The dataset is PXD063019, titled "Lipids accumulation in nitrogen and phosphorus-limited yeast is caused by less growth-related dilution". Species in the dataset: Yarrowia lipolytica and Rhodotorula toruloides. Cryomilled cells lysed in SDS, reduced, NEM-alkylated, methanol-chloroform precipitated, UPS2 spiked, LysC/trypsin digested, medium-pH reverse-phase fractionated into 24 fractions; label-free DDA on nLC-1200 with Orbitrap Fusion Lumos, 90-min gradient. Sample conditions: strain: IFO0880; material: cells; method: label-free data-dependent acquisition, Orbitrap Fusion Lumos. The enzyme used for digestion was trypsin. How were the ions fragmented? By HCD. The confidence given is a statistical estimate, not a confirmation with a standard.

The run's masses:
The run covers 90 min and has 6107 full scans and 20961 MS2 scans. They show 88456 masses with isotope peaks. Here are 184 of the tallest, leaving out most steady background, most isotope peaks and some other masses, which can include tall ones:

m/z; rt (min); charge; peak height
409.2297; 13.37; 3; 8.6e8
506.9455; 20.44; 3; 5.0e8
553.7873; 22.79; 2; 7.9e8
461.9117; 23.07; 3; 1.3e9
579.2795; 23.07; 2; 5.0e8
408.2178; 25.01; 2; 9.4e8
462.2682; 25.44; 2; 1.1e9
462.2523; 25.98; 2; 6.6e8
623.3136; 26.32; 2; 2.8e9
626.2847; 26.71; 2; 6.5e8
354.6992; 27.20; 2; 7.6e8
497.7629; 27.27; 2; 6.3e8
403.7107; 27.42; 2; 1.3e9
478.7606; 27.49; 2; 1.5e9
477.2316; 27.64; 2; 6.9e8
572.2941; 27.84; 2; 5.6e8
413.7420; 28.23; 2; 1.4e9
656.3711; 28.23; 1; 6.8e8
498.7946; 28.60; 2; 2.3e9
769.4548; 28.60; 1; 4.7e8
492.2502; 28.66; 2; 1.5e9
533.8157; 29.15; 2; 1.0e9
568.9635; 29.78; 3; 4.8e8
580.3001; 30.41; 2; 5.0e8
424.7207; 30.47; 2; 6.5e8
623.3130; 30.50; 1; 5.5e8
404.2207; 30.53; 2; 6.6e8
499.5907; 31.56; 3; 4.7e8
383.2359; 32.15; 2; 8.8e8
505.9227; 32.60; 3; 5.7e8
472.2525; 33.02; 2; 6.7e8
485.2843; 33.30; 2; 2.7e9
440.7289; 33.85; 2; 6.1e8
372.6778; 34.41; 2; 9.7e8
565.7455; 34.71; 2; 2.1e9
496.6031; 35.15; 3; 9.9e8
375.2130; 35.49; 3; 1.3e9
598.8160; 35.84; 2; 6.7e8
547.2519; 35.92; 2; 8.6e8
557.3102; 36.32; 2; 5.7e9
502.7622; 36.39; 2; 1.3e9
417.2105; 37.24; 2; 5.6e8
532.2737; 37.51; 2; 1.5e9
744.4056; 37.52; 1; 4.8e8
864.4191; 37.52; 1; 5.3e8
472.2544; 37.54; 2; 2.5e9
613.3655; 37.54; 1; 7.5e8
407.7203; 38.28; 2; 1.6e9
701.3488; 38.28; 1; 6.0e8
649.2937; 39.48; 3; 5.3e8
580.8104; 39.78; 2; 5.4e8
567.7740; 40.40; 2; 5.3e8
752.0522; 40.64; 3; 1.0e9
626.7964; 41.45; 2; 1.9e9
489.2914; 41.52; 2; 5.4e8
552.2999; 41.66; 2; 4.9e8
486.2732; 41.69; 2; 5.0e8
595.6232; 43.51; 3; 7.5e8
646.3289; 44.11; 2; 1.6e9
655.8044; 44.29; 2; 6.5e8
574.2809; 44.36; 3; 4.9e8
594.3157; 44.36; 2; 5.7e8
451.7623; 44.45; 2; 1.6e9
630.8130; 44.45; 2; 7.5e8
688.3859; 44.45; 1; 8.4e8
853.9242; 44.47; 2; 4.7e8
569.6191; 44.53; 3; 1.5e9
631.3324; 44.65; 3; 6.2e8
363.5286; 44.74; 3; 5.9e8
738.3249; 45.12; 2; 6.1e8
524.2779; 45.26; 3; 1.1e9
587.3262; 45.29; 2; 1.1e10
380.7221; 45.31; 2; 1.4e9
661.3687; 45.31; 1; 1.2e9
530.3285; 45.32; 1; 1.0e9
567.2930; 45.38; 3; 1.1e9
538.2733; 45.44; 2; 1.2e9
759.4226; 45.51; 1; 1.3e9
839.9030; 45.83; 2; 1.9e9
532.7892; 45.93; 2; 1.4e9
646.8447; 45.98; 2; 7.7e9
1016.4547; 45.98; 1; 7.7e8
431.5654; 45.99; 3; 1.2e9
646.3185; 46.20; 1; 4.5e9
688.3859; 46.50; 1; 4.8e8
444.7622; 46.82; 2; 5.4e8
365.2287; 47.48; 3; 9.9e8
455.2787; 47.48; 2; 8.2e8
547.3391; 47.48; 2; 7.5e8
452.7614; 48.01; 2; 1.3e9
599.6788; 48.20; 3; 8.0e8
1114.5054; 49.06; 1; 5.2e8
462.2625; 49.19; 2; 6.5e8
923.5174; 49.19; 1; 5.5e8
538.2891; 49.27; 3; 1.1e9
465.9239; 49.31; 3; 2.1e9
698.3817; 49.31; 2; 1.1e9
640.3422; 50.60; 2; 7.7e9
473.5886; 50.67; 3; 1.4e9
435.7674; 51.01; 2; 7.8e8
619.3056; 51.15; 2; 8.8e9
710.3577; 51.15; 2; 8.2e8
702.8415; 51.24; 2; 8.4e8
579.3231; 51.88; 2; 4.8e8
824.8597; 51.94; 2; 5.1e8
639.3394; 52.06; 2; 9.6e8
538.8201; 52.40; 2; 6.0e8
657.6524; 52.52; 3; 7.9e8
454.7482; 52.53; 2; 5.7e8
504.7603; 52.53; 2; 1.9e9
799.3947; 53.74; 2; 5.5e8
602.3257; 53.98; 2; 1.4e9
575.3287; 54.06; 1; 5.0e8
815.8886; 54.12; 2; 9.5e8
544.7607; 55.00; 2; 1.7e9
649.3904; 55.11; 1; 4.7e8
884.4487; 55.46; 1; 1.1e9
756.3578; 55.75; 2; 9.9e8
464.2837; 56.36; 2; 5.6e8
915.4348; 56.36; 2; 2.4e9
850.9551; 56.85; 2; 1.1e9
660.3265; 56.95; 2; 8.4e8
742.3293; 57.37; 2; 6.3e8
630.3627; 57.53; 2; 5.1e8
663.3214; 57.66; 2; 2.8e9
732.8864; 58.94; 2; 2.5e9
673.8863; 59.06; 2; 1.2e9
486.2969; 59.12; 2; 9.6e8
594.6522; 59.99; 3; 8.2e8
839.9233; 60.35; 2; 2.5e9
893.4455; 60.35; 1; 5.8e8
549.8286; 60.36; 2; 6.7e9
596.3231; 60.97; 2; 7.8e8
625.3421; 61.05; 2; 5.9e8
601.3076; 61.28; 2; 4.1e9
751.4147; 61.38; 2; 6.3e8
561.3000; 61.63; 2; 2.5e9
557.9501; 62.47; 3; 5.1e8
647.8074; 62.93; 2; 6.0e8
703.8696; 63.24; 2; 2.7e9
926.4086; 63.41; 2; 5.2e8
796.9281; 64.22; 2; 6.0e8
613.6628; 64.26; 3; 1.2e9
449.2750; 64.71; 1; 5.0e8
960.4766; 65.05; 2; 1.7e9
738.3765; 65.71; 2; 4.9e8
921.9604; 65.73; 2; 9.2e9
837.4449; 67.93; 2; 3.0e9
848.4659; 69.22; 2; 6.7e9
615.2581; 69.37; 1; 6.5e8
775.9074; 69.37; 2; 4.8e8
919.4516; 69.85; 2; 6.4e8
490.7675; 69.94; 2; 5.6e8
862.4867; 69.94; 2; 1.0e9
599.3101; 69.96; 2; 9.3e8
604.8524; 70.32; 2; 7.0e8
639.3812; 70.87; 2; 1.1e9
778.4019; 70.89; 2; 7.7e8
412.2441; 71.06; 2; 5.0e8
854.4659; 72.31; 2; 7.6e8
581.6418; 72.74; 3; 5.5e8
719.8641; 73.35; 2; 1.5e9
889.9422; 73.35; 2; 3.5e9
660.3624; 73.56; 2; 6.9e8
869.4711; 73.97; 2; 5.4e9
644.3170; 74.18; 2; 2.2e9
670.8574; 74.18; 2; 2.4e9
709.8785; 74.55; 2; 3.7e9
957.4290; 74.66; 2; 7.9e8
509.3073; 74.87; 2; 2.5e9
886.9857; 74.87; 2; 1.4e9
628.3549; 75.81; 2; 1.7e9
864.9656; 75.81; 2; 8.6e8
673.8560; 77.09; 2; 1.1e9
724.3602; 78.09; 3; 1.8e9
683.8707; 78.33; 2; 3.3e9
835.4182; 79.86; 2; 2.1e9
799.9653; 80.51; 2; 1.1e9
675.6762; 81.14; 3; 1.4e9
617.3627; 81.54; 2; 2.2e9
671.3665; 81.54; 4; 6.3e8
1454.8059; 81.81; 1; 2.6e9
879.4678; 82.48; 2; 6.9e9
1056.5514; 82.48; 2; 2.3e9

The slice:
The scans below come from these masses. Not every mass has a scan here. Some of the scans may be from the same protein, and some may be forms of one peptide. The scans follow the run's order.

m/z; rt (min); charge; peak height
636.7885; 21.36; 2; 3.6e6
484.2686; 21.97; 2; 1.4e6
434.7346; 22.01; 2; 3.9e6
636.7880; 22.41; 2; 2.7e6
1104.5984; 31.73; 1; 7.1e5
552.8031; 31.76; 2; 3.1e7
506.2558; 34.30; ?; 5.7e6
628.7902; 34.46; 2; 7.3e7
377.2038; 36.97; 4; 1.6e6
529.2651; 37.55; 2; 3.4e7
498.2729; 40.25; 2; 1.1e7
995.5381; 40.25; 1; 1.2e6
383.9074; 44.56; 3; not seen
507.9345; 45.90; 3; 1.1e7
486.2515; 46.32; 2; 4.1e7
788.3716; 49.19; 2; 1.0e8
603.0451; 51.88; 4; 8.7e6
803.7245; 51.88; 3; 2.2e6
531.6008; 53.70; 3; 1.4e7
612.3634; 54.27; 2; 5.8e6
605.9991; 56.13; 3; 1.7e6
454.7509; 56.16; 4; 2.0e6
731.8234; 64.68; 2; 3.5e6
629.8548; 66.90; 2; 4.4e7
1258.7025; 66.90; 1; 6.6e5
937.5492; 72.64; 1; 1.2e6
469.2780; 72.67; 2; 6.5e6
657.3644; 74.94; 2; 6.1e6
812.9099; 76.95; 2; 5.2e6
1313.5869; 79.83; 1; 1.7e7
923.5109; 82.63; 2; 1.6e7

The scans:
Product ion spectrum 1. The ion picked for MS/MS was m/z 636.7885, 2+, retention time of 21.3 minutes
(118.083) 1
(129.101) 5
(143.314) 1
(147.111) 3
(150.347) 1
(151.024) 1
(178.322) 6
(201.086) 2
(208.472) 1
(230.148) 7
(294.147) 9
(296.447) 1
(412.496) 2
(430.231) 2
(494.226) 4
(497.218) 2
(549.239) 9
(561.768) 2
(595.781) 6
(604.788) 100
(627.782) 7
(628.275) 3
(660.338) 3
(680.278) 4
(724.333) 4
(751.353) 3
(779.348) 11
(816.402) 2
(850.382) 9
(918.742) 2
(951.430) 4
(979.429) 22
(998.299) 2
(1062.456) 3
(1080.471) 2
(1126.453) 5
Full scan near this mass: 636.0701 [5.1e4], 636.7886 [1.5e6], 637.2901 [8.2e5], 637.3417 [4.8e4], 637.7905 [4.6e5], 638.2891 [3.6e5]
Match: RYNDMVAEM(ox)K - 0.99
Protein: Uncharacterized protein (AAT19DRAFT_15437, A0A2T0A790)
Assignments:
  129.101 y1-H2O
  147.111 y1
  230.148 y2-CH4SO
  294.147 y2
  430.231 y4-CH4SO
  494.226 y4
  549.239 b4
  604.788 p-CH4SO++
  627.782 p-H2O++
  628.275 p-NH3++
  660.338 y6-CH4SO
  680.278 b5
  724.333 y6
  751.353 a6
  779.348 b6
  850.382 b7
  951.430 a8
  979.429 b8
  1062.456 b9-CH4SO
  1126.453 b9

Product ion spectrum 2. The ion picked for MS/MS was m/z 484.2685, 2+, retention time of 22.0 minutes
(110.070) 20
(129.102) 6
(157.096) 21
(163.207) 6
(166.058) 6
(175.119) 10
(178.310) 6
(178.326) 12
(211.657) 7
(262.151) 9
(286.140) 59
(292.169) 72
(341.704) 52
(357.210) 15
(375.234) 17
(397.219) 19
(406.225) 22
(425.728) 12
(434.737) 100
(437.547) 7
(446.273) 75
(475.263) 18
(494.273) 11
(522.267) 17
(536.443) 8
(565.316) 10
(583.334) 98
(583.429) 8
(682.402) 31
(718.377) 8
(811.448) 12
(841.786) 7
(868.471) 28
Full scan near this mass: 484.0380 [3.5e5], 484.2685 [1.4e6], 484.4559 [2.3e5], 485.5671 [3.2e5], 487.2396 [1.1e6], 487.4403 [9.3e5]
Match: VGEVHALSR - 0.99
Protein: Conserved oligomeric Golgi complex subunit 6 (AAT19DRAFT_10846, A0A2S9ZY36)
Assignments:
  110.070 immonium H
  129.102 a2
  157.096 b2
  175.119 y1
  262.151 y2
  286.140 b3
  292.169 y5++
  341.704 y6++
  375.234 y3
  397.219 b8++
  406.225 y7++
  425.728 y8-H2O++
  434.737 y8++
  446.273 y4
  475.263 p-H2O++
  494.273 a5
  522.267 b5
  565.316 y5-H2O
  583.334 y5
  682.402 y6
  811.448 y7
  868.471 y8

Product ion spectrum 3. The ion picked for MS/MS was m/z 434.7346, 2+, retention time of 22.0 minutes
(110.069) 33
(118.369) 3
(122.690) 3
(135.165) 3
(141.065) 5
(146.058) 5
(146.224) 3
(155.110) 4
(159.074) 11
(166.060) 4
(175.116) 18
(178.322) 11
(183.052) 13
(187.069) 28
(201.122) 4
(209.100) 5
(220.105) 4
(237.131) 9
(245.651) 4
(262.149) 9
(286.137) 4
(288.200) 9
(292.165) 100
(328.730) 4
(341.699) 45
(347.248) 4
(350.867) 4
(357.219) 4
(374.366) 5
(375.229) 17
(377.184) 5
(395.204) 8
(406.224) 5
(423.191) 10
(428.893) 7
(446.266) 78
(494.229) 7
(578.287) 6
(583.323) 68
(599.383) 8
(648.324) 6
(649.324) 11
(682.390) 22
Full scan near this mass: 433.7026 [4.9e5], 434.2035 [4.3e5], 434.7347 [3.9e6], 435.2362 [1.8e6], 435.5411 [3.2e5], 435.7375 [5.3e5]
Relative to scan 2, the neutral mass is about 99.07 Da lighter. The two peak together, so the shorter may have broken off the longer in the ion source. The peaks in common include scan 2's y1, y2, y3, y4, y5, y5++, y6 and y6++. Moved by the same mass: scan 2's b3 to 187.069 (b2 here), b5 to 423.191 (b4 here).
Match: GEVHALSR - 0.99
Protein: Conserved oligomeric Golgi complex subunit 6 (AAT19DRAFT_10846, A0A2S9ZY36)
Assignments:
  110.069 immonium H
  159.074 a2
  175.116 y1
  187.069 b2
  201.122 int LS
  209.100 int HA
  237.131 int VH
  262.149 y2
  286.137 b3
  292.165 y5++
  341.699 y6++
  357.219 y3-H2O
  375.229 y3
  423.191 b4
  446.266 y4
  494.229 b5
  583.323 y5
  682.390 y6

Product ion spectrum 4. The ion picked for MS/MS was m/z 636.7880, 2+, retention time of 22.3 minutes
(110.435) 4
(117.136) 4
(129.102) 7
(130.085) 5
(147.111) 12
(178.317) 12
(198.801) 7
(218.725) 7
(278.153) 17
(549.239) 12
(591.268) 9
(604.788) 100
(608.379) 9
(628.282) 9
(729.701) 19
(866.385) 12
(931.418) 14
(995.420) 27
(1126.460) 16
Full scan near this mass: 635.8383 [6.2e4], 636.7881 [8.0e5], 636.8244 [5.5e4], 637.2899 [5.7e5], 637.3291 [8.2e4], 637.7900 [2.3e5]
Same precursor as scan 1. A modification may sit on another residue here, which would move the fragments between the two sites. Shared peaks include scan 1's b4, b9 and y1.
Match: RYNDM(ox)VAEMK - 0.90
Protein: Uncharacterized protein (AAT19DRAFT_15437, A0A2T0A790)
Assignments:
  129.102 y1-H2O
  130.085 y1-NH3
  147.111 y1
  278.153 y2
  549.239 b4
  604.788 p-CH4SO++
  866.385 b7
  931.418 b8-CH4SO
  995.420 b8
  1126.460 b9

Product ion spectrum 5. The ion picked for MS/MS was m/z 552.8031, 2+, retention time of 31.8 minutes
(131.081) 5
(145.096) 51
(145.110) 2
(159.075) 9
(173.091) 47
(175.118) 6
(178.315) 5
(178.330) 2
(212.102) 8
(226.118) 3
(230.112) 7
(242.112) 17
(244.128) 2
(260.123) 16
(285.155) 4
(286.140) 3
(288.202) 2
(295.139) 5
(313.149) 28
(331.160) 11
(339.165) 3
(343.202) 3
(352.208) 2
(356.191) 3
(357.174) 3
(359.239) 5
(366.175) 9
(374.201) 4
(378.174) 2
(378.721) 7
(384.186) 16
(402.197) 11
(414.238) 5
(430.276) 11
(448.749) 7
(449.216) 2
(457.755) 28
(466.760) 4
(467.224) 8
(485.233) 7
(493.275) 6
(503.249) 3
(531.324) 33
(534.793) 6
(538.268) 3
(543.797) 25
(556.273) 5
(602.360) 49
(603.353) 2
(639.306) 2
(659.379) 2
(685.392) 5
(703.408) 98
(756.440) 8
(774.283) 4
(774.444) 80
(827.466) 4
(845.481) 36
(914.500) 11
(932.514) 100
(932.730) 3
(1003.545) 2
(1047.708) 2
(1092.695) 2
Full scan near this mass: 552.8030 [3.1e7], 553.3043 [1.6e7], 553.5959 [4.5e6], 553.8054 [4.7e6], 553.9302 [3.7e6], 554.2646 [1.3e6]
Match: TASAATATAALR - 0.99
Protein: Uncharacterized protein (AAT19DRAFT_15437, A0A2T0A790)
Assignments:
  131.081 int AS-CO
  145.096 a2
  159.075 int AS
  173.091 b2
  175.118 y1
  212.102 int ASA-H2O
  226.118 int AAT-H2O
  230.112 int ASA
  242.112 b3-H2O
  244.128 int AAT
  260.123 b3
  288.202 y2
  313.149 b4-H2O
  331.160 b4
  343.202 y7-H2O++
  352.208 y7++
  359.239 y3
  374.201 a5
  378.721 y8-H2O++
  384.186 b5-H2O
  402.197 b5
  414.238 y9-H2O++
  430.276 y4
  457.755 y10-H2O++
  466.760 y10++
  485.233 b6-H2O
  493.275 y11-H2O++
  503.249 b6
  531.324 y5
  543.797 p-H2O++
  556.273 b7-H2O
  602.360 y6
  685.392 y7-H2O
  703.408 y7
  756.440 y8-H2O
  774.444 y8
  827.466 y9-H2O
  845.481 y9
  914.500 y10-H2O
  932.514 y10
  1003.545 y11

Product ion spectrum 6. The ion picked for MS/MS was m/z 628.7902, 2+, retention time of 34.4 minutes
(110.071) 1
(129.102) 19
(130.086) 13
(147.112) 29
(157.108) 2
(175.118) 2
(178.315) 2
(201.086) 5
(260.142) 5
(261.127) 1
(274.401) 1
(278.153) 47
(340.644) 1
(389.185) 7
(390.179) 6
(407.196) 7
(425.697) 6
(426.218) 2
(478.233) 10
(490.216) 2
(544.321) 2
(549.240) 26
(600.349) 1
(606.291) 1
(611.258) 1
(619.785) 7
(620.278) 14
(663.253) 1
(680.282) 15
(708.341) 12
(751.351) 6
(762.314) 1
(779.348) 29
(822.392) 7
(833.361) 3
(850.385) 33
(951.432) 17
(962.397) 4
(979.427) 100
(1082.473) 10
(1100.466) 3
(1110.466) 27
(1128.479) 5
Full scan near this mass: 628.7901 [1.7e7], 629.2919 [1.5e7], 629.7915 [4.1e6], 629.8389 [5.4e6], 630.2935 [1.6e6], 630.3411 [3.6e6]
Against scan 4, this peptide measures about 16.00 Da lighter. The peaks in common include scan 4's b4, y1 and y2. Shifted by that mass: that scan's b7 to 850.385, b8 to 979.427, b9 to 1110.466.
Match: RYNDMVAEMK - 0.99
Protein: Uncharacterized protein (AAT19DRAFT_15437, A0A2T0A790)
Assignments:
  129.102 y1-H2O
  130.086 y1-NH3
  147.112 y1
  201.086 int AE
  260.142 y2-H2O
  261.127 y2-NH3
  278.153 y2
  340.644 b5++
  389.185 y3-H2O
  390.179 b6++
  407.196 y3
  425.697 b7++
  478.233 y4
  490.216 b8++
  549.240 b4
  619.785 p-H2O++
  620.278 p-NH3++
  663.253 b5-NH3
  680.282 b5
  708.341 y6
  751.351 a6
  762.314 b6-NH3
  779.348 b6
  822.392 a7
  833.361 b7-NH3
  850.385 b7
  951.432 a8
  962.397 b8-NH3
  979.427 b8
  1082.473 y9-H2O
  1100.466 y9
  1110.466 b9

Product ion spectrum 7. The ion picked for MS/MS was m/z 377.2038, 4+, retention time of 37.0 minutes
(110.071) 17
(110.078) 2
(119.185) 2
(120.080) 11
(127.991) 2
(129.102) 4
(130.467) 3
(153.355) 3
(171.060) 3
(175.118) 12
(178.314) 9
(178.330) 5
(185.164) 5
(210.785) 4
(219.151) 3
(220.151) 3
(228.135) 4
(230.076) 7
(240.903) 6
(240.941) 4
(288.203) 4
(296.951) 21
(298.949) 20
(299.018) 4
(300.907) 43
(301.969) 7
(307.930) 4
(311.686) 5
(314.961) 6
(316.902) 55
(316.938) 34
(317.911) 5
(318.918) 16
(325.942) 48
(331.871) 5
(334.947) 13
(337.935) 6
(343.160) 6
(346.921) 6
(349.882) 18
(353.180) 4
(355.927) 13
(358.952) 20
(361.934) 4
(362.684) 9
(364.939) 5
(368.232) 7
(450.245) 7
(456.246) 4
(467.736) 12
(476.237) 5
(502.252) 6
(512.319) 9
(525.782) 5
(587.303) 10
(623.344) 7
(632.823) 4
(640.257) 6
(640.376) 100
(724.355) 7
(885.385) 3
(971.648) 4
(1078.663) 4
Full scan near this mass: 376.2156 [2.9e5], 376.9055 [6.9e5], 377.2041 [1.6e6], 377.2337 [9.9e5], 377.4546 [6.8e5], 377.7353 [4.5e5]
Match: LDNIVQVHHQFR - 0.90
Protein: Ammonium-dependent carbamoyl phosphate synthetase (RHTO0S_01e12508g, A0A061AEN9)
Assignments:
  110.071 immonium H
  120.080 immonium F
  175.118 y1
  343.160 b3
  362.684 y5++
  450.245 y3
  456.246 b4
  467.736 y7-NH3++
  525.782 y8++
  587.303 y4
  724.355 y5

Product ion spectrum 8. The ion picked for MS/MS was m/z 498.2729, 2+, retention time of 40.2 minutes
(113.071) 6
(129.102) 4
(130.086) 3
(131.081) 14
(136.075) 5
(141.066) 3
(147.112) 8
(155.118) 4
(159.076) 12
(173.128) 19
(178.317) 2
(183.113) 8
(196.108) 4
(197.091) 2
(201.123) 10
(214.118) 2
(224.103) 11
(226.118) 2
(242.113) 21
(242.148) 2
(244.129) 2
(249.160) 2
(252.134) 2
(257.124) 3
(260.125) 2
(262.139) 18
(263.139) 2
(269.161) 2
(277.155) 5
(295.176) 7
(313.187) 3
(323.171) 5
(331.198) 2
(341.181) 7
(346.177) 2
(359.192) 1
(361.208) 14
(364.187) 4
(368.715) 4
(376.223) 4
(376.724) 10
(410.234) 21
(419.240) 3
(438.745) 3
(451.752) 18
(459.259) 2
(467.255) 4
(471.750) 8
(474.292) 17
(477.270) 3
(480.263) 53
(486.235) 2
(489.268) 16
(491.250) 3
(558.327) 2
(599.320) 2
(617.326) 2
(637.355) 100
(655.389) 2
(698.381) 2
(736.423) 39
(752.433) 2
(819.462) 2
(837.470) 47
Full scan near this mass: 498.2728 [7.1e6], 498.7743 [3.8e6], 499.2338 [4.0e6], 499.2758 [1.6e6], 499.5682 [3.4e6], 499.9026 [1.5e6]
Match: GTTVYLVDK - 0.99
Protein: Ribosomal RNA-processing protein 44 (FGENESH: predicted gene_3.156, A0A0K3C816)
Assignments:
  129.102 y1-H2O
  130.086 y1-NH3
  131.081 a2
  136.075 immonium Y
  141.066 b2-H2O
  147.112 y1
  159.076 b2
  173.128 int TV-CO
  183.113 int TV-H2O
  201.123 int TV
  242.113 b3-H2O
  244.129 y2-H2O
  249.160 int YL-CO
  260.125 b3
  262.139 y2
  263.139 int VY
  277.155 int YL
  331.198 a4
  341.181 b4-H2O
  346.177 int TVY-H2O
  359.192 b4
  361.208 y3
  364.187 int TVY
  368.715 y6++
  376.223 int VYL
  410.234 y7-H2O++
  419.240 y7++
  474.292 y4
  477.270 int TVYL
  489.268 p-H2O++
  491.250 int YLVD
  617.326 b6-H2O
  637.355 y5
  736.423 y6
  819.462 y7-H2O
  837.470 y7

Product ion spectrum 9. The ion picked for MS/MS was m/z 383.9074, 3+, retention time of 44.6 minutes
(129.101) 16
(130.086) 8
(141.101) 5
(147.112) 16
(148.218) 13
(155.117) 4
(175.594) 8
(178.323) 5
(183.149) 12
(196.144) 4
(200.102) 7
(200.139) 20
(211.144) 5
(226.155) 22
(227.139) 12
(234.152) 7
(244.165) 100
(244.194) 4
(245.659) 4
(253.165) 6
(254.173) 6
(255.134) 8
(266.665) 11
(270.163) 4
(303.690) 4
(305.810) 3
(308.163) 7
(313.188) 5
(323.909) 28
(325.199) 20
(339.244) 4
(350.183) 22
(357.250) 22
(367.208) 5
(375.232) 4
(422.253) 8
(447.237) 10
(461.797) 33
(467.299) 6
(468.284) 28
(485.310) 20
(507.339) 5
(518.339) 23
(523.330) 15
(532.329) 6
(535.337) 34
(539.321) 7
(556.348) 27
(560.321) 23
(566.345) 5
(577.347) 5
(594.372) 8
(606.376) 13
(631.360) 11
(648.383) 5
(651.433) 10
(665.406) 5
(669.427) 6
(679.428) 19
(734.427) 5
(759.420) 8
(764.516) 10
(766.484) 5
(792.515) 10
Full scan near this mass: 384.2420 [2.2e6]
Match: NLRPLAQLPK - 0.99
Protein: Uncharacterized protein (AAT19DRAFT_8770, A0A2T0AI86)
Assignments:
  129.101 y1-H2O
  130.086 y1-NH3
  147.112 y1
  183.149 int PL-CO
  200.102 int AQ
  200.139 a2
  211.144 int PL
  226.155 y2-H2O
  227.139 y2-NH3
  244.165 y2
  270.163 y5-NH3++
  313.188 int LAQ
  357.250 y3
  367.208 b3-NH3
  375.232 y7-NH3++
  461.797 y8++
  467.299 y4-H2O
  468.284 y4-NH3
  485.310 y4
  518.339 y9++
  539.321 y5-NH3
  556.348 y5
  577.347 b5-NH3
  594.372 b5
  648.383 b6-NH3
  665.406 b6
  669.427 y6
  766.484 y7

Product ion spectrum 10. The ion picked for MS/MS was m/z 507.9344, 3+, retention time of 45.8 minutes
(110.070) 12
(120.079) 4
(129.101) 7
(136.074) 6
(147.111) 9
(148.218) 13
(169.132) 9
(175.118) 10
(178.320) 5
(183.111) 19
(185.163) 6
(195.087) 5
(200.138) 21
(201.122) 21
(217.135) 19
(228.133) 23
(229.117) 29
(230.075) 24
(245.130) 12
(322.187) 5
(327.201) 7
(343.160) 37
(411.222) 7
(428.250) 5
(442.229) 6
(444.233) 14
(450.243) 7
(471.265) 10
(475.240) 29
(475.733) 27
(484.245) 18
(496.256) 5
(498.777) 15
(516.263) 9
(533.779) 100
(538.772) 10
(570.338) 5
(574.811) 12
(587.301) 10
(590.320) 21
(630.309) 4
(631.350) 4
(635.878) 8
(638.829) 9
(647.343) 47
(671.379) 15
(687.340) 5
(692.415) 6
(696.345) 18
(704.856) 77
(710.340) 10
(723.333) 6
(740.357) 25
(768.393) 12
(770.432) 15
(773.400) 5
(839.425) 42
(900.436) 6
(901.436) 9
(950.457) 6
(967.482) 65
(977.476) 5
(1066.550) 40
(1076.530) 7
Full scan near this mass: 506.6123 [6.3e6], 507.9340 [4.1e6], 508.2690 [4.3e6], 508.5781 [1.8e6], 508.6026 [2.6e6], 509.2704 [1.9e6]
Relative to scan 7, the neutral mass is about 16.00 Da heavier. The peaks in common include that scan's b3, y1, y3 and y4. Shifted by that mass, divided by the ion's charge: scan 7's y5 to 740.357, y8++ to 533.779.
Match: LDNIVQVH(ox)HQFR - 0.85; something unlisted - 0.15
Protein: Ammonium-dependent carbamoyl phosphate synthetase (RHTO0S_01e12508g, A0A061AEN9)
Assignments:
  110.070 immonium H
  120.079 immonium F
  175.118 y1
  200.138 int NI-CO
  201.122 a2
  228.133 int NI
  229.117 b2
  230.075 int DN
  322.187 y2
  327.201 int NIV
  343.160 b3
  442.229 int DNIV
  450.243 y3
  475.733 y7-NH3++
  484.245 y7++
  533.779 y8++
  587.301 y4
  590.320 y9++
  638.829 y10-NH3++
  647.343 y10++
  696.345 y11-NH3++
  704.856 y11++
  723.333 y5-NH3
  740.357 y5
  839.425 y6
  950.457 y7-NH3
  967.482 y7
  1066.550 y8

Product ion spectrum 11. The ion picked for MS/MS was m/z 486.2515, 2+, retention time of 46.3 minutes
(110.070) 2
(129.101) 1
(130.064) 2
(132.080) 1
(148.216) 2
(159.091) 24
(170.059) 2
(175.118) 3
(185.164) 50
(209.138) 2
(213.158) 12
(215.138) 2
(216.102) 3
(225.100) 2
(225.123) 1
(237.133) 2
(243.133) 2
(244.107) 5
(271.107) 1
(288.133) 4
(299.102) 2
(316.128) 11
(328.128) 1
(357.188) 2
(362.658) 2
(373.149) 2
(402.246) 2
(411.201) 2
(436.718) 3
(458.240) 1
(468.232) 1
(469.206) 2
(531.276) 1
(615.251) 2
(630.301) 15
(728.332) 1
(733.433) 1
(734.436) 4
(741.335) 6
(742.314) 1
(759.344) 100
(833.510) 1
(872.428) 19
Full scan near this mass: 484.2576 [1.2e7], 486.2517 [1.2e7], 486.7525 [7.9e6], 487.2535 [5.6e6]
Match: VIEC(nem)NLR - 0.95
Protein: Ammonium-dependent carbamoyl phosphate synthetase (RHTO0S_01e12508g, A0A061AEN9)
Assignments:
  175.118 y1
  185.164 a2
  213.158 b2
  215.138 int IE-CO
  225.123 int IE-H2O
  243.133 int IE
  402.246 y3
  436.718 y6++
  630.301 y4
  741.335 y5-H2O
  742.314 y5-NH3
  759.344 y5
  872.428 y6

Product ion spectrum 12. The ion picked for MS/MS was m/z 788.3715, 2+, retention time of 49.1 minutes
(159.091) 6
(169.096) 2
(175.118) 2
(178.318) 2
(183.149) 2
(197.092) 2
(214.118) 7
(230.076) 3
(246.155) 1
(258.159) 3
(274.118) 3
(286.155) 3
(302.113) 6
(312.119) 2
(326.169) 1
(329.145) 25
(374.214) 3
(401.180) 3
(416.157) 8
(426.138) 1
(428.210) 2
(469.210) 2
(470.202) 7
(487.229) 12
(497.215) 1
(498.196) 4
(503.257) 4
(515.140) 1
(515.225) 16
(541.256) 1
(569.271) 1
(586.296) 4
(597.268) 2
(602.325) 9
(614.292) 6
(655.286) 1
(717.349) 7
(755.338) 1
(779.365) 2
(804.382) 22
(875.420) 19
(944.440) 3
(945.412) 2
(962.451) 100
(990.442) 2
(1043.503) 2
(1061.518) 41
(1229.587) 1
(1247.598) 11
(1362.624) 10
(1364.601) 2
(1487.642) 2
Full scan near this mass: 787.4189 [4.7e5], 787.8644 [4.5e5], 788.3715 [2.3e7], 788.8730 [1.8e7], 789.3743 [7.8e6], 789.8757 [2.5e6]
Match: VNDWVSASDVEQAR - 0.99
Protein: COP9 signalosome complex subunit 3 (FGENESH: predicted gene_10.260, A0A0K3CLH6)
Assignments:
  159.091 immonium W
  175.118 y1
  197.092 b2-NH3
  214.118 b2
  230.076 int ND
  246.155 y2
  258.159 int WV-CO
  274.118 int DW-CO
  286.155 int WV
  302.113 int DW
  312.119 b3-NH3
  329.145 b3
  374.214 y3
  401.180 int DWV
  416.157 int NDW
  428.210 int VEQA
  487.229 a4
  497.215 b4-H2O
  498.196 b4-NH3
  503.257 y4
  515.225 b4
  586.296 a5
  597.268 b5-NH3
  602.325 y5
  614.292 b5
  717.349 y6
  755.338 b7-NH3
  779.365 p-H2O++
  804.382 y7
  875.420 y8
  944.440 y9-H2O
  962.451 y9
  1043.503 y10-H2O
  1061.518 y10
  1229.587 y11-H2O
  1247.598 y11
  1362.624 y12

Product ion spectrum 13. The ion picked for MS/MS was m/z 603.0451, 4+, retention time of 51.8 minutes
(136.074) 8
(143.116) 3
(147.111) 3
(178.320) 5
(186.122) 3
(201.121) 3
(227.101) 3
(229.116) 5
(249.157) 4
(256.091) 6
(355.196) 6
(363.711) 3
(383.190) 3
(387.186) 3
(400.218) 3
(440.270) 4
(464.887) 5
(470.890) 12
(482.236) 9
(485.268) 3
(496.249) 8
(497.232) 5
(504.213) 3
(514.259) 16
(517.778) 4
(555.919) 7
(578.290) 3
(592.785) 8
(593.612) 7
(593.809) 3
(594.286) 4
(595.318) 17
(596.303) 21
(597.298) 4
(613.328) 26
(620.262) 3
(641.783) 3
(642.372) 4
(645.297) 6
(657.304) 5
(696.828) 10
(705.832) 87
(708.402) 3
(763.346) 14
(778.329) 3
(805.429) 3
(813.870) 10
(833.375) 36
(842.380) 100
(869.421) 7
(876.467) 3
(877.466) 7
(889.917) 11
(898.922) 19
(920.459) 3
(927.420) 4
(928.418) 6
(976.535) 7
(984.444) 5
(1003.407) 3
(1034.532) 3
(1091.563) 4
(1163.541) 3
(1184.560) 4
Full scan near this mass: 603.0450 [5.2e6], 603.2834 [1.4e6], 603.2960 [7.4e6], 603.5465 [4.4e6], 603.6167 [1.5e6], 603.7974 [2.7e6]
Match: QTGINVLGTDPESIDNAEDRHK - 0.99
Protein: Ammonium-dependent carbamoyl phosphate synthetase (RHTO0S_01e12508g, A0A061AEN9)
Assignments:
  147.111 y1
  201.121 int SI
  227.101 int PE
  229.116 int ID
  383.190 b4-NH3
  387.186 int LGTD
  400.218 b4
  440.270 y3
  470.890 y12+++
  496.249 b5-H2O
  497.232 b5-NH3
  514.259 b5
  592.785 y10++
  595.318 b6-H2O
  596.303 b6-NH3
  613.328 b6
  657.304 y11++
  696.828 y12-H2O++
  705.832 y12++
  708.402 b7-H2O
  763.346 y13++
  813.870 y14++
  833.375 y15-H2O++
  842.380 y15++
  869.421 y7
  889.917 y16-H2O++
  898.922 y16++
  984.444 y8
  1184.560 y10

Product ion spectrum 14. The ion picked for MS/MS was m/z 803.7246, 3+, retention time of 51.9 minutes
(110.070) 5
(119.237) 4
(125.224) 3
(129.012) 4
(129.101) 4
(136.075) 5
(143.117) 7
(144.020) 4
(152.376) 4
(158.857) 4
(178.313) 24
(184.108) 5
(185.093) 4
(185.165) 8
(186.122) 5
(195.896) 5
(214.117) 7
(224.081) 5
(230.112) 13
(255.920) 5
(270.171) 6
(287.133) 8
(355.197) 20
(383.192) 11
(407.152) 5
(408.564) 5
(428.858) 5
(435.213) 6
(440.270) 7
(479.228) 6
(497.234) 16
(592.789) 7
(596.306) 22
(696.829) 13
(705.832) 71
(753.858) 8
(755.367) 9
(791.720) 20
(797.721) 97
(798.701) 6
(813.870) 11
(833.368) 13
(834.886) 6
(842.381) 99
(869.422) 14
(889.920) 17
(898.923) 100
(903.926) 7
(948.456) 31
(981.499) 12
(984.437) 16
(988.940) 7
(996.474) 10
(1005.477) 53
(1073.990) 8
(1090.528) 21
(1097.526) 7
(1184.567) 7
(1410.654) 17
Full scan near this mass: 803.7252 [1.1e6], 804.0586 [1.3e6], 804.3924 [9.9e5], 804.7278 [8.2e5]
The same neutral mass as scan 13, at another charge and at about the same time. Shared peaks include scan 13's y7, y8, y10, y10++, y12++, y14++, y15++ and y16++.
Match: QTGINVLGTDPESIDNAEDRHK - 0.99
Protein: Ammonium-dependent carbamoyl phosphate synthetase (RHTO0S_01e12508g, A0A061AEN9)
Assignments:
  110.070 immonium H
  129.101 y1-H2O
  186.122 int NV-CO
  214.117 int NV
  230.112 b2
  287.133 b3
  383.192 b4-NH3
  435.213 y7++
  440.270 y3
  497.234 b5-NH3
  592.789 y10++
  596.306 b6-NH3
  696.829 y12-H2O++
  705.832 y12++
  755.367 y6
  797.721 p-H2O+++
  813.870 y14++
  833.368 y15-H2O++
  842.381 y15++
  869.422 y7
  889.920 y16-H2O++
  898.923 y16++
  948.456 y17++
  981.499 b10-H2O
  984.437 y8
  996.474 y18-H2O++
  1005.477 y18++
  1090.528 y20++
  1097.526 y9
  1184.567 y10
  1410.654 y12

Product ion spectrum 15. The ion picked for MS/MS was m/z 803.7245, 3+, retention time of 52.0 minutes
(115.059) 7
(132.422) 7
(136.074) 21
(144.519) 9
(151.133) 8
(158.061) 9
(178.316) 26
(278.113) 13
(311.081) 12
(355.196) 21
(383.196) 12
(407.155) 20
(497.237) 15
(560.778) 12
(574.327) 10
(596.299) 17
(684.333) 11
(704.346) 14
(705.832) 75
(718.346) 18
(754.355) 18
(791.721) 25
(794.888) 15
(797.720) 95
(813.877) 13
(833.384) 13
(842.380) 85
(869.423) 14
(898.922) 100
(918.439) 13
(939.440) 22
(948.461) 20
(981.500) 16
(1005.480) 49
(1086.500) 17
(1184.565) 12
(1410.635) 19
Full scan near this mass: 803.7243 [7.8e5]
Same precursor as scan 14 and at about the same time. Recurring here: that scan's y7, y10, y12++, y14++, y15++, y16++, y17++ and y18++.
Match: QTGINVLGTDPESIDNAEDRHK - 0.90
Protein: Ammonium-dependent carbamoyl phosphate synthetase (RHTO0S_01e12508g, A0A061AEN9)
Assignments:
  383.196 b4-NH3
  497.237 b5-NH3
  596.299 b6-NH3
  684.333 y5
  705.832 y12++
  797.720 p-H2O+++
  813.877 y14++
  833.384 y15-H2O++
  842.380 y15++
  869.423 y7
  898.922 y16++
  939.440 y17-H2O++
  948.461 y17++
  981.500 b10-H2O
  1005.480 y18++
  1184.565 y10

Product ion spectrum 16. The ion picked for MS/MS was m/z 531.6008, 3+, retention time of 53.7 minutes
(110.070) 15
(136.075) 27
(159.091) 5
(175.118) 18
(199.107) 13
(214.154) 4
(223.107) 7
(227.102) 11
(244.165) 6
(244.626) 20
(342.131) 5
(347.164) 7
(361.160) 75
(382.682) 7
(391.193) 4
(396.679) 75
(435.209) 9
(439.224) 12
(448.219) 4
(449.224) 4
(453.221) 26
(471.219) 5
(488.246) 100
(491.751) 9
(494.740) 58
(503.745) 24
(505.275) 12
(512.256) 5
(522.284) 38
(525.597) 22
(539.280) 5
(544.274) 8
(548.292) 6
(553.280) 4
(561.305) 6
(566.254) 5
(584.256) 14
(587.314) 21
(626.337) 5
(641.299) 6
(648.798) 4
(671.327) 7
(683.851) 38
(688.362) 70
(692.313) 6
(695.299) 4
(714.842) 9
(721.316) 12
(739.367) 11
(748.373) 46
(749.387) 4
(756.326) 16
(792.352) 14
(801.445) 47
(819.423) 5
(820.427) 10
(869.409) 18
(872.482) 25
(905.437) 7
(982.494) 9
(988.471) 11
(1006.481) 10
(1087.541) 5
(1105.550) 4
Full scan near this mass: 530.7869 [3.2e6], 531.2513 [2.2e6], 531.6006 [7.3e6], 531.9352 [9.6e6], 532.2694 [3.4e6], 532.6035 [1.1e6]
Match: PEDLEHALTVPTDR - 0.99
Protein: Ammonium-dependent carbamoyl phosphate synthetase (RHTO0S_01e12508g, A0A061AEN9)
Assignments:
  110.070 immonium H
  175.118 y1
  199.107 a2
  227.102 b2
  244.626 y4++
  342.131 b3
  361.160 b6++
  391.193 y3
  396.679 b7++
  453.221 b8++
  471.219 y4-NH3
  488.246 y4
  494.740 b9-H2O++
  503.745 b9++
  505.275 y9++
  525.597 p-H2O+++
  544.274 b10-H2O++
  553.280 b10++
  584.256 b5
  587.314 y5
  626.337 y11++
  683.851 y12++
  688.362 y6
  721.316 b6
  739.367 y13-H2O++
  748.373 y13++
  792.352 b7
  801.445 y7
  872.482 y8
  905.437 b8
  988.471 b9-H2O
  1006.481 b9
  1087.541 b10-H2O
  1105.550 b10

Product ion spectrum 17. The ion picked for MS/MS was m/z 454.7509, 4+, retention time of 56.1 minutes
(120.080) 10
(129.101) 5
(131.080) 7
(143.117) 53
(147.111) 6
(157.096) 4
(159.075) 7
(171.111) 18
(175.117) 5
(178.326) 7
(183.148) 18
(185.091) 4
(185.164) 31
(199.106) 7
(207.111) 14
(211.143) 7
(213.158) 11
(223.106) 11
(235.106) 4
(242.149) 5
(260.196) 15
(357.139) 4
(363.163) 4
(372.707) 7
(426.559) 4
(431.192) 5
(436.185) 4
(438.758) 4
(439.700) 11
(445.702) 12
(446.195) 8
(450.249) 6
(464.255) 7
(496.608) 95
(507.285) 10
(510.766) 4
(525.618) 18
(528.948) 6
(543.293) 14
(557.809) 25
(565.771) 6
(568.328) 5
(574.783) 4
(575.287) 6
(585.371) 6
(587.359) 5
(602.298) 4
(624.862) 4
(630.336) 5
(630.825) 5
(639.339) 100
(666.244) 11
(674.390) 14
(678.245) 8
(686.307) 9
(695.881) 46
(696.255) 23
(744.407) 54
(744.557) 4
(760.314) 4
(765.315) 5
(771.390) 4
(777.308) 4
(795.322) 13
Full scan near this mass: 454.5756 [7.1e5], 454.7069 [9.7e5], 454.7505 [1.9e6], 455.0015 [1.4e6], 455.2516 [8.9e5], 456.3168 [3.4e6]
Match: GLASPIYTHFTSPIRR - 0.99
Protein: Ribosomal RNA-processing protein 44 (FGENESH: predicted gene_3.156, A0A0K3C816)
Assignments:
  120.080 immonium F
  131.080 int AS-CO
  143.117 a2
  157.096 int SP-CO
  159.075 int AS
  171.111 b2
  175.117 y1
  183.148 int PI-CO
  185.091 int SP
  211.143 int PI
  242.149 b3
  426.559 y10+++
  438.758 y7++
  450.249 p-H2O++++
  464.255 y11+++
  496.608 y12+++
  507.285 y8++
  525.618 y13+++
  557.809 y9++
  630.336 y10-H2O++
  630.825 y10-NH3++
  639.339 y10++
  695.881 y11++
  744.407 y12++

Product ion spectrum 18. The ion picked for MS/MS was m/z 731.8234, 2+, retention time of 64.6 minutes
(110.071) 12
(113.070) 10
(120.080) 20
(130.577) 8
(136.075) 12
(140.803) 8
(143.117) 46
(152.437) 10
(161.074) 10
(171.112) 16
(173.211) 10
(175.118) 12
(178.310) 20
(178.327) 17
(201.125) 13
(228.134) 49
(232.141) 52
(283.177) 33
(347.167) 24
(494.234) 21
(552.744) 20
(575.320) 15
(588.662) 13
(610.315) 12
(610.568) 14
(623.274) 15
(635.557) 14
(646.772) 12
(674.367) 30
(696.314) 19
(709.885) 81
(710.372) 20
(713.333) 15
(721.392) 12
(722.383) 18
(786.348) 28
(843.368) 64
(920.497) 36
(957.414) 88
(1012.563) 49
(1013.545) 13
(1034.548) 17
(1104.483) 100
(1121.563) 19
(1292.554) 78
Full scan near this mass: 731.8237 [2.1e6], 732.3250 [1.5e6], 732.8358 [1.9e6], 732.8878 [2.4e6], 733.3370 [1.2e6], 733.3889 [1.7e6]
Match: AVGMFNGYEFN(deam)GR - 0.99
Protein: BY PROTMAP: gi|342319977|gb|EGU11922.1| putative Telomere maintenance protein [Rhodotorula glutinis ATCC 204091] (FGENESH: predicted gene_9.99, A0A0K3CJQ7)
Assignments:
  120.080 immonium F
  136.075 immonium Y
  143.117 a2
  171.112 b2
  175.118 y1
  228.134 b3
  232.141 y2
  347.167 y3
  494.234 y4
  552.744 y9++
  623.274 y5
  646.772 y11++
  696.314 y12++
  786.348 y6
  843.368 y7
  957.414 y8
  1104.483 y9
  1292.554 y11

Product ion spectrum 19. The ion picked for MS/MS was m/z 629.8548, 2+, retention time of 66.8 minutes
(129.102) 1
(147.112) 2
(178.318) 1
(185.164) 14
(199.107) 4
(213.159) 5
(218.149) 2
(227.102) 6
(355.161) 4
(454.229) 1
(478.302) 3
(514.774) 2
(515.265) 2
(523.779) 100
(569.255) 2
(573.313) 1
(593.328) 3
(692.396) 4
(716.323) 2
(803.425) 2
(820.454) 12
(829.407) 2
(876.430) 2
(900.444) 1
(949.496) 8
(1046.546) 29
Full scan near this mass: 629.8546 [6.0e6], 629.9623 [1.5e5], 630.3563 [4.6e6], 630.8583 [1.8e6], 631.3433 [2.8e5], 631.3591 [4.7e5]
Match: LVPEQVDFLAK - 0.99
Protein: COP9 signalosome complex subunit 3 (FGENESH: predicted gene_10.260, A0A0K3CLH6)
Assignments:
  129.102 y1-H2O
  147.112 y1
  185.164 a2
  199.107 int PE-CO
  213.159 b2
  218.149 y2
  227.102 int PE
  355.161 int PEQ
  454.229 int VPEQ
  478.302 y4
  514.774 y9-H2O++
  515.265 y9-NH3++
  523.779 y9++
  569.255 int PEQVD
  573.313 y10++
  593.328 y5
  692.396 y6
  716.323 int PEQVDF
  803.425 y7-NH3
  820.454 y7
  949.496 y8
  1046.546 y9

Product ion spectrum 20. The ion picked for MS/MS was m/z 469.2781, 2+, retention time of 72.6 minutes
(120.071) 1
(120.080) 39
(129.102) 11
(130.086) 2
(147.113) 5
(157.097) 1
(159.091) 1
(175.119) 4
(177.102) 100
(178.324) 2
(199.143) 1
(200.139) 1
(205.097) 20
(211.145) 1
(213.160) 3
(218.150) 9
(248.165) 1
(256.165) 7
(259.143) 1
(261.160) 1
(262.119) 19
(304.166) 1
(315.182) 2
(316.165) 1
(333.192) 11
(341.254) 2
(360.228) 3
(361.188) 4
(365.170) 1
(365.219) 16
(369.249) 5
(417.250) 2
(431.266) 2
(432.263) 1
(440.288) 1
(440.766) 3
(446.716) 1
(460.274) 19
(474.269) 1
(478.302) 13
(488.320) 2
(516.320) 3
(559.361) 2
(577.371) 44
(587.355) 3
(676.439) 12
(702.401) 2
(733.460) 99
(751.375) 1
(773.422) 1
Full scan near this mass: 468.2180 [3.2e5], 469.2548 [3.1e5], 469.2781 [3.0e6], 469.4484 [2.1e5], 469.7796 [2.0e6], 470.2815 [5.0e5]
Match: GFGVVLFAK - 0.99
Protein: BY PROTMAP: gi|342319977|gb|EGU11922.1| putative Telomere maintenance protein [Rhodotorula glutinis ATCC 204091] (FGENESH: predicted gene_9.99, A0A0K3CJQ7)
Assignments:
  120.080 immonium F
  129.102 y1-H2O
  130.086 y1-NH3
  147.113 y1
  157.097 int GV
  177.102 a2
  199.143 int VV
  200.139 y2-H2O
  205.097 b2
  213.160 int VL
  218.150 y2
  256.165 int GVV
  261.160 int LF
  262.119 b3
  304.166 int FGV
  333.192 a4
  360.228 int VLF
  361.188 b4
  365.219 y3
  369.249 int GVVL
  431.266 int VLFA
  440.766 y8++
  460.274 p-H2O++
  478.302 y4
  577.371 y5
  676.439 y6
  702.401 b7-H2O
  733.460 y7

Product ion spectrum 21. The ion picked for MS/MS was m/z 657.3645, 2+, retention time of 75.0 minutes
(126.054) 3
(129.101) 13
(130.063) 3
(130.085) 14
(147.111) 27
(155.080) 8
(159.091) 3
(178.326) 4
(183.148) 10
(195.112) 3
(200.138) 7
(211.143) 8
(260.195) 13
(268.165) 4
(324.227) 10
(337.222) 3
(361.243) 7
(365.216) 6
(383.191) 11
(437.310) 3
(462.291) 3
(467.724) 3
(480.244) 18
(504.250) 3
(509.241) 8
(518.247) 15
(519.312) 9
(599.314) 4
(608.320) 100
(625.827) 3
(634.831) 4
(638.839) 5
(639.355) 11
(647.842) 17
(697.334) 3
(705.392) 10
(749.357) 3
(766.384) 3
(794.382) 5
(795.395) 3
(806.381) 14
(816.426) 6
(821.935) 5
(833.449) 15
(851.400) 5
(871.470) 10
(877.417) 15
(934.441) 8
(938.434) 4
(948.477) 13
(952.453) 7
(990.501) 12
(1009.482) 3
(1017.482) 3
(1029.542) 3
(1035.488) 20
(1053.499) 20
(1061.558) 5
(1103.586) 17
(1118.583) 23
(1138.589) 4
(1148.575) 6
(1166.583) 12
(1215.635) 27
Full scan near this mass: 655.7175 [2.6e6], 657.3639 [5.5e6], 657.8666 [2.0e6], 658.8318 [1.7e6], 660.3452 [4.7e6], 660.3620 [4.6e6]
Match: PILLAGLESMNR - 0.90
Protein: Ribosomal RNA-processing protein 44 (FGENESH: predicted gene_3.156, A0A0K3C816)
Assignments:
  183.148 a2
  211.143 b2
  324.227 b3
  437.310 b4
  749.357 y6
  806.381 y7
  877.417 y8
  990.501 y9
  1103.586 y10

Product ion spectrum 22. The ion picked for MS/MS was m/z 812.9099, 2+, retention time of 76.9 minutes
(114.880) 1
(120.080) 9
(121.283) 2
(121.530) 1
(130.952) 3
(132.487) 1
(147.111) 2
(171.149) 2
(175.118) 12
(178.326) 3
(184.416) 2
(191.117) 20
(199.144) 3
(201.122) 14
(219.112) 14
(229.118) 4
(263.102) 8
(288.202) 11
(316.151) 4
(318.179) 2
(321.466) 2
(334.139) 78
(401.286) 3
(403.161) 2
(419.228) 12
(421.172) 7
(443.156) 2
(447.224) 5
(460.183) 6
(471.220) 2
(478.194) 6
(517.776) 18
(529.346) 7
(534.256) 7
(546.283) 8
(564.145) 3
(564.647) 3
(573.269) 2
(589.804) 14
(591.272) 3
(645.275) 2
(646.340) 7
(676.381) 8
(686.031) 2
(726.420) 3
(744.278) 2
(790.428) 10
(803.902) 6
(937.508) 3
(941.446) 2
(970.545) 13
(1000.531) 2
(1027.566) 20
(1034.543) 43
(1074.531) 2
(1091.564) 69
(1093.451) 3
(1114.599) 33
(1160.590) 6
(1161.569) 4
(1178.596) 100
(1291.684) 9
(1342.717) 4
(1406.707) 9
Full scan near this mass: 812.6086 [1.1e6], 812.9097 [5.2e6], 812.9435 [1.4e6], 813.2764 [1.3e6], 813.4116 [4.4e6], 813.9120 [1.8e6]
Match: AFDISGPFNM(ox)QIIR - 0.99
Protein: Ammonium-dependent carbamoyl phosphate synthetase (RHTO0S_01e12508g, A0A061AEN9)
Assignments:
  120.080 immonium F
  175.118 y1
  191.117 a2
  201.122 int IS
  219.112 b2
  229.118 int DI
  263.102 int FD
  288.202 y2
  316.151 int DIS
  334.139 b3
  401.286 y3
  419.228 a4
  447.224 b4
  517.776 y8++
  529.346 y4
  534.256 b5
  546.283 y9++
  573.269 b6-H2O
  589.804 y10++
  591.272 b6
  646.340 y11++
  676.381 y5
  726.420 y6-CH4SO
  790.428 y6
  803.902 p-H2O++
  970.545 y8-CH4SO
  1027.566 y9-CH4SO
  1034.543 y8
  1074.531 y9-NH3
  1091.564 y9
  1114.599 y10-CH4SO
  1160.590 y10-H2O
  1161.569 y10-NH3
  1178.596 y10
  1291.684 y11
  1342.717 y12-CH4SO
  1406.707 y12

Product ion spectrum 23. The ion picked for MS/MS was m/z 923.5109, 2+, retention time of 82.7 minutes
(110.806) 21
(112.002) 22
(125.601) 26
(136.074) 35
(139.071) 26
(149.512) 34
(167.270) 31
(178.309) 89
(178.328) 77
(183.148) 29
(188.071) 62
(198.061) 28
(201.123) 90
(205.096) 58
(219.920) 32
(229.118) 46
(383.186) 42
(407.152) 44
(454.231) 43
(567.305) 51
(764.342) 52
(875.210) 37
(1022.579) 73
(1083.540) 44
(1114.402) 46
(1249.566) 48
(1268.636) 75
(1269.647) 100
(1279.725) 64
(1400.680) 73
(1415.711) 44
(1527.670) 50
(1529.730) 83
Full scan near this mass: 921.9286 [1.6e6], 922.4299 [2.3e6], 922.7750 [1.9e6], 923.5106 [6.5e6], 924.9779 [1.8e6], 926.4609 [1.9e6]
Match: (pyro)-QLSAAISGLPLHTGLQTR - 0.60; something unlisted - 0.40
Protein: Ribosomal RNA-processing protein 44 (FGENESH: predicted gene_3.156, A0A0K3C816), if the peptide is right
Assignments:
  383.186 b4
  454.231 b5
  567.305 b6
  1022.579 y9
  1279.725 y12

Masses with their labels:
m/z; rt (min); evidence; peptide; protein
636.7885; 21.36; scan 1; RYNDMVAEM(ox)K; Uncharacterized protein (A0A2T0A790)
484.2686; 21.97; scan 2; VGEVHALSR; Conserved oligomeric Golgi complex subunit 6 (A0A2S9ZY36)
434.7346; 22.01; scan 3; GEVHALSR; Conserved oligomeric Golgi complex subunit 6 (A0A2S9ZY36)
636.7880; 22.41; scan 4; RYNDM(ox)VAEMK; Uncharacterized protein (A0A2T0A790)
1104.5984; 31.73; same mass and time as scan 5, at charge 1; TASAATATAALR; Uncharacterized protein (A0A2T0A790)
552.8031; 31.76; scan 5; TASAATATAALR; Uncharacterized protein (A0A2T0A790)
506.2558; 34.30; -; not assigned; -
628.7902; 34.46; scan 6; RYNDMVAEMK; Uncharacterized protein (A0A2T0A790)
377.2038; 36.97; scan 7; LDNIVQVHHQFR; Ammonium-dependent carbamoyl phosphate synthetase (A0A061AEN9)
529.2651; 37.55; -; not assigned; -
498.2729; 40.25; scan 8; GTTVYLVDK; Ribosomal RNA-processing protein 44 (A0A0K3C816)
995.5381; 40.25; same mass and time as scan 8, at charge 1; GTTVYLVDK; Ribosomal RNA-processing protein 44 (A0A0K3C816)
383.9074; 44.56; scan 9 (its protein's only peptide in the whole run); NLRPLAQLPK; Uncharacterized protein (A0A2T0AI86) (rests on one peptide)
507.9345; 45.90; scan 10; LDNIVQVH(ox)HQFR; Ammonium-dependent carbamoyl phosphate synthetase (A0A061AEN9)
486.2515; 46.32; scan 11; VIEC(nem)NLR; Ammonium-dependent carbamoyl phosphate synthetase (A0A061AEN9)
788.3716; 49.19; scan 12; VNDWVSASDVEQAR; COP9 signalosome complex subunit 3 (A0A0K3CLH6)
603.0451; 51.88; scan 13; QTGINVLGTDPESIDNAEDRHK; Ammonium-dependent carbamoyl phosphate synthetase (A0A061AEN9)
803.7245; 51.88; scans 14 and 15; QTGINVLGTDPESIDNAEDRHK; Ammonium-dependent carbamoyl phosphate synthetase (A0A061AEN9)
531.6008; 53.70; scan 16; PEDLEHALTVPTDR; Ammonium-dependent carbamoyl phosphate synthetase (A0A061AEN9)
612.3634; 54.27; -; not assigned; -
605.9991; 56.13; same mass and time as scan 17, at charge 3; GLASPIYTHFTSPIRR; Ribosomal RNA-processing protein 44 (A0A0K3C816)
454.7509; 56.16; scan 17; GLASPIYTHFTSPIRR; Ribosomal RNA-processing protein 44 (A0A0K3C816)
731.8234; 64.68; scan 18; AVGMFNGYEFN(deam)GR; BY PROTMAP: gi|342319977|gb|EGU11922.1| putative Telomere maintenance protein [Rhodotorula glutinis ATCC 204091] (A0A0K3CJQ7)
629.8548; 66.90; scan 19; LVPEQVDFLAK; COP9 signalosome complex subunit 3 (A0A0K3CLH6)
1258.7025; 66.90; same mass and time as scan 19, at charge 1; LVPEQVDFLAK; COP9 signalosome complex subunit 3 (A0A0K3CLH6)
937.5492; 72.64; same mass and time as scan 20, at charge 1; GFGVVLFAK; BY PROTMAP: gi|342319977|gb|EGU11922.1| putative Telomere maintenance protein [Rhodotorula glutinis ATCC 204091] (A0A0K3CJQ7)
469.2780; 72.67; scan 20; GFGVVLFAK; BY PROTMAP: gi|342319977|gb|EGU11922.1| putative Telomere maintenance protein [Rhodotorula glutinis ATCC 204091] (A0A0K3CJQ7)
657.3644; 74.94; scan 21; PILLAGLESMNR; Ribosomal RNA-processing protein 44 (A0A0K3C816)
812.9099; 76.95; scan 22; AFDISGPFNM(ox)QIIR; Ammonium-dependent carbamoyl phosphate synthetase (A0A061AEN9)
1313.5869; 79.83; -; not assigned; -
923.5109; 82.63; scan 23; (pyro)-QLSAAISGLPLHTGLQTR (uncertain); Ribosomal RNA-processing protein 44 (A0A0K3C816), if the peptide is right

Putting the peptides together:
- Scans 1, 4, 5 and 6: 2 peptides of Uncharacterized protein (AAT19DRAFT_15437, A0A2T0A790). These scans cover residues 69-78 and 105-116 of its 1523 residues.
- Scans 2 and 3: 2 peptides of Conserved oligomeric Golgi complex subunit 6 (AAT19DRAFT_10846, A0A2S9ZY36). These scans cover residues 384-392 of its 736 residues.
- Scans 7, 10, 11, 13, 14, 15, 16 and 22: 5 peptides of Ammonium-dependent carbamoyl phosphate synthetase (RHTO0S_01e12508g, A0A061AEN9). These scans cover residues 495-508, 541-552, 737-758, 900-913 and 925-931 of its 1180 residues.
- Scans 8, 17 and 21: 3 peptides of Ribosomal RNA-processing protein 44 (FGENESH: predicted gene_3.156, A0A0K3C816). These scans cover residues 311-322, 593-601 and 836-851 of its 1020 residues. Scan 23 may belong here too.
- Scans 12 and 19: 2 peptides of COP9 signalosome complex subunit 3 (FGENESH: predicted gene_10.260, A0A0K3CLH6). These scans cover residues 125-149 of its 516 residues.
- Scans 18 and 20: 2 peptides of BY PROTMAP: gi|342319977|gb|EGU11922.1| putative Telomere maintenance protein [Rhodotorula glutinis ATCC 204091] (FGENESH: predicted gene_9.99, A0A0K3CJQ7). These scans cover residues 102-110 and 480-492 of its 1050 residues.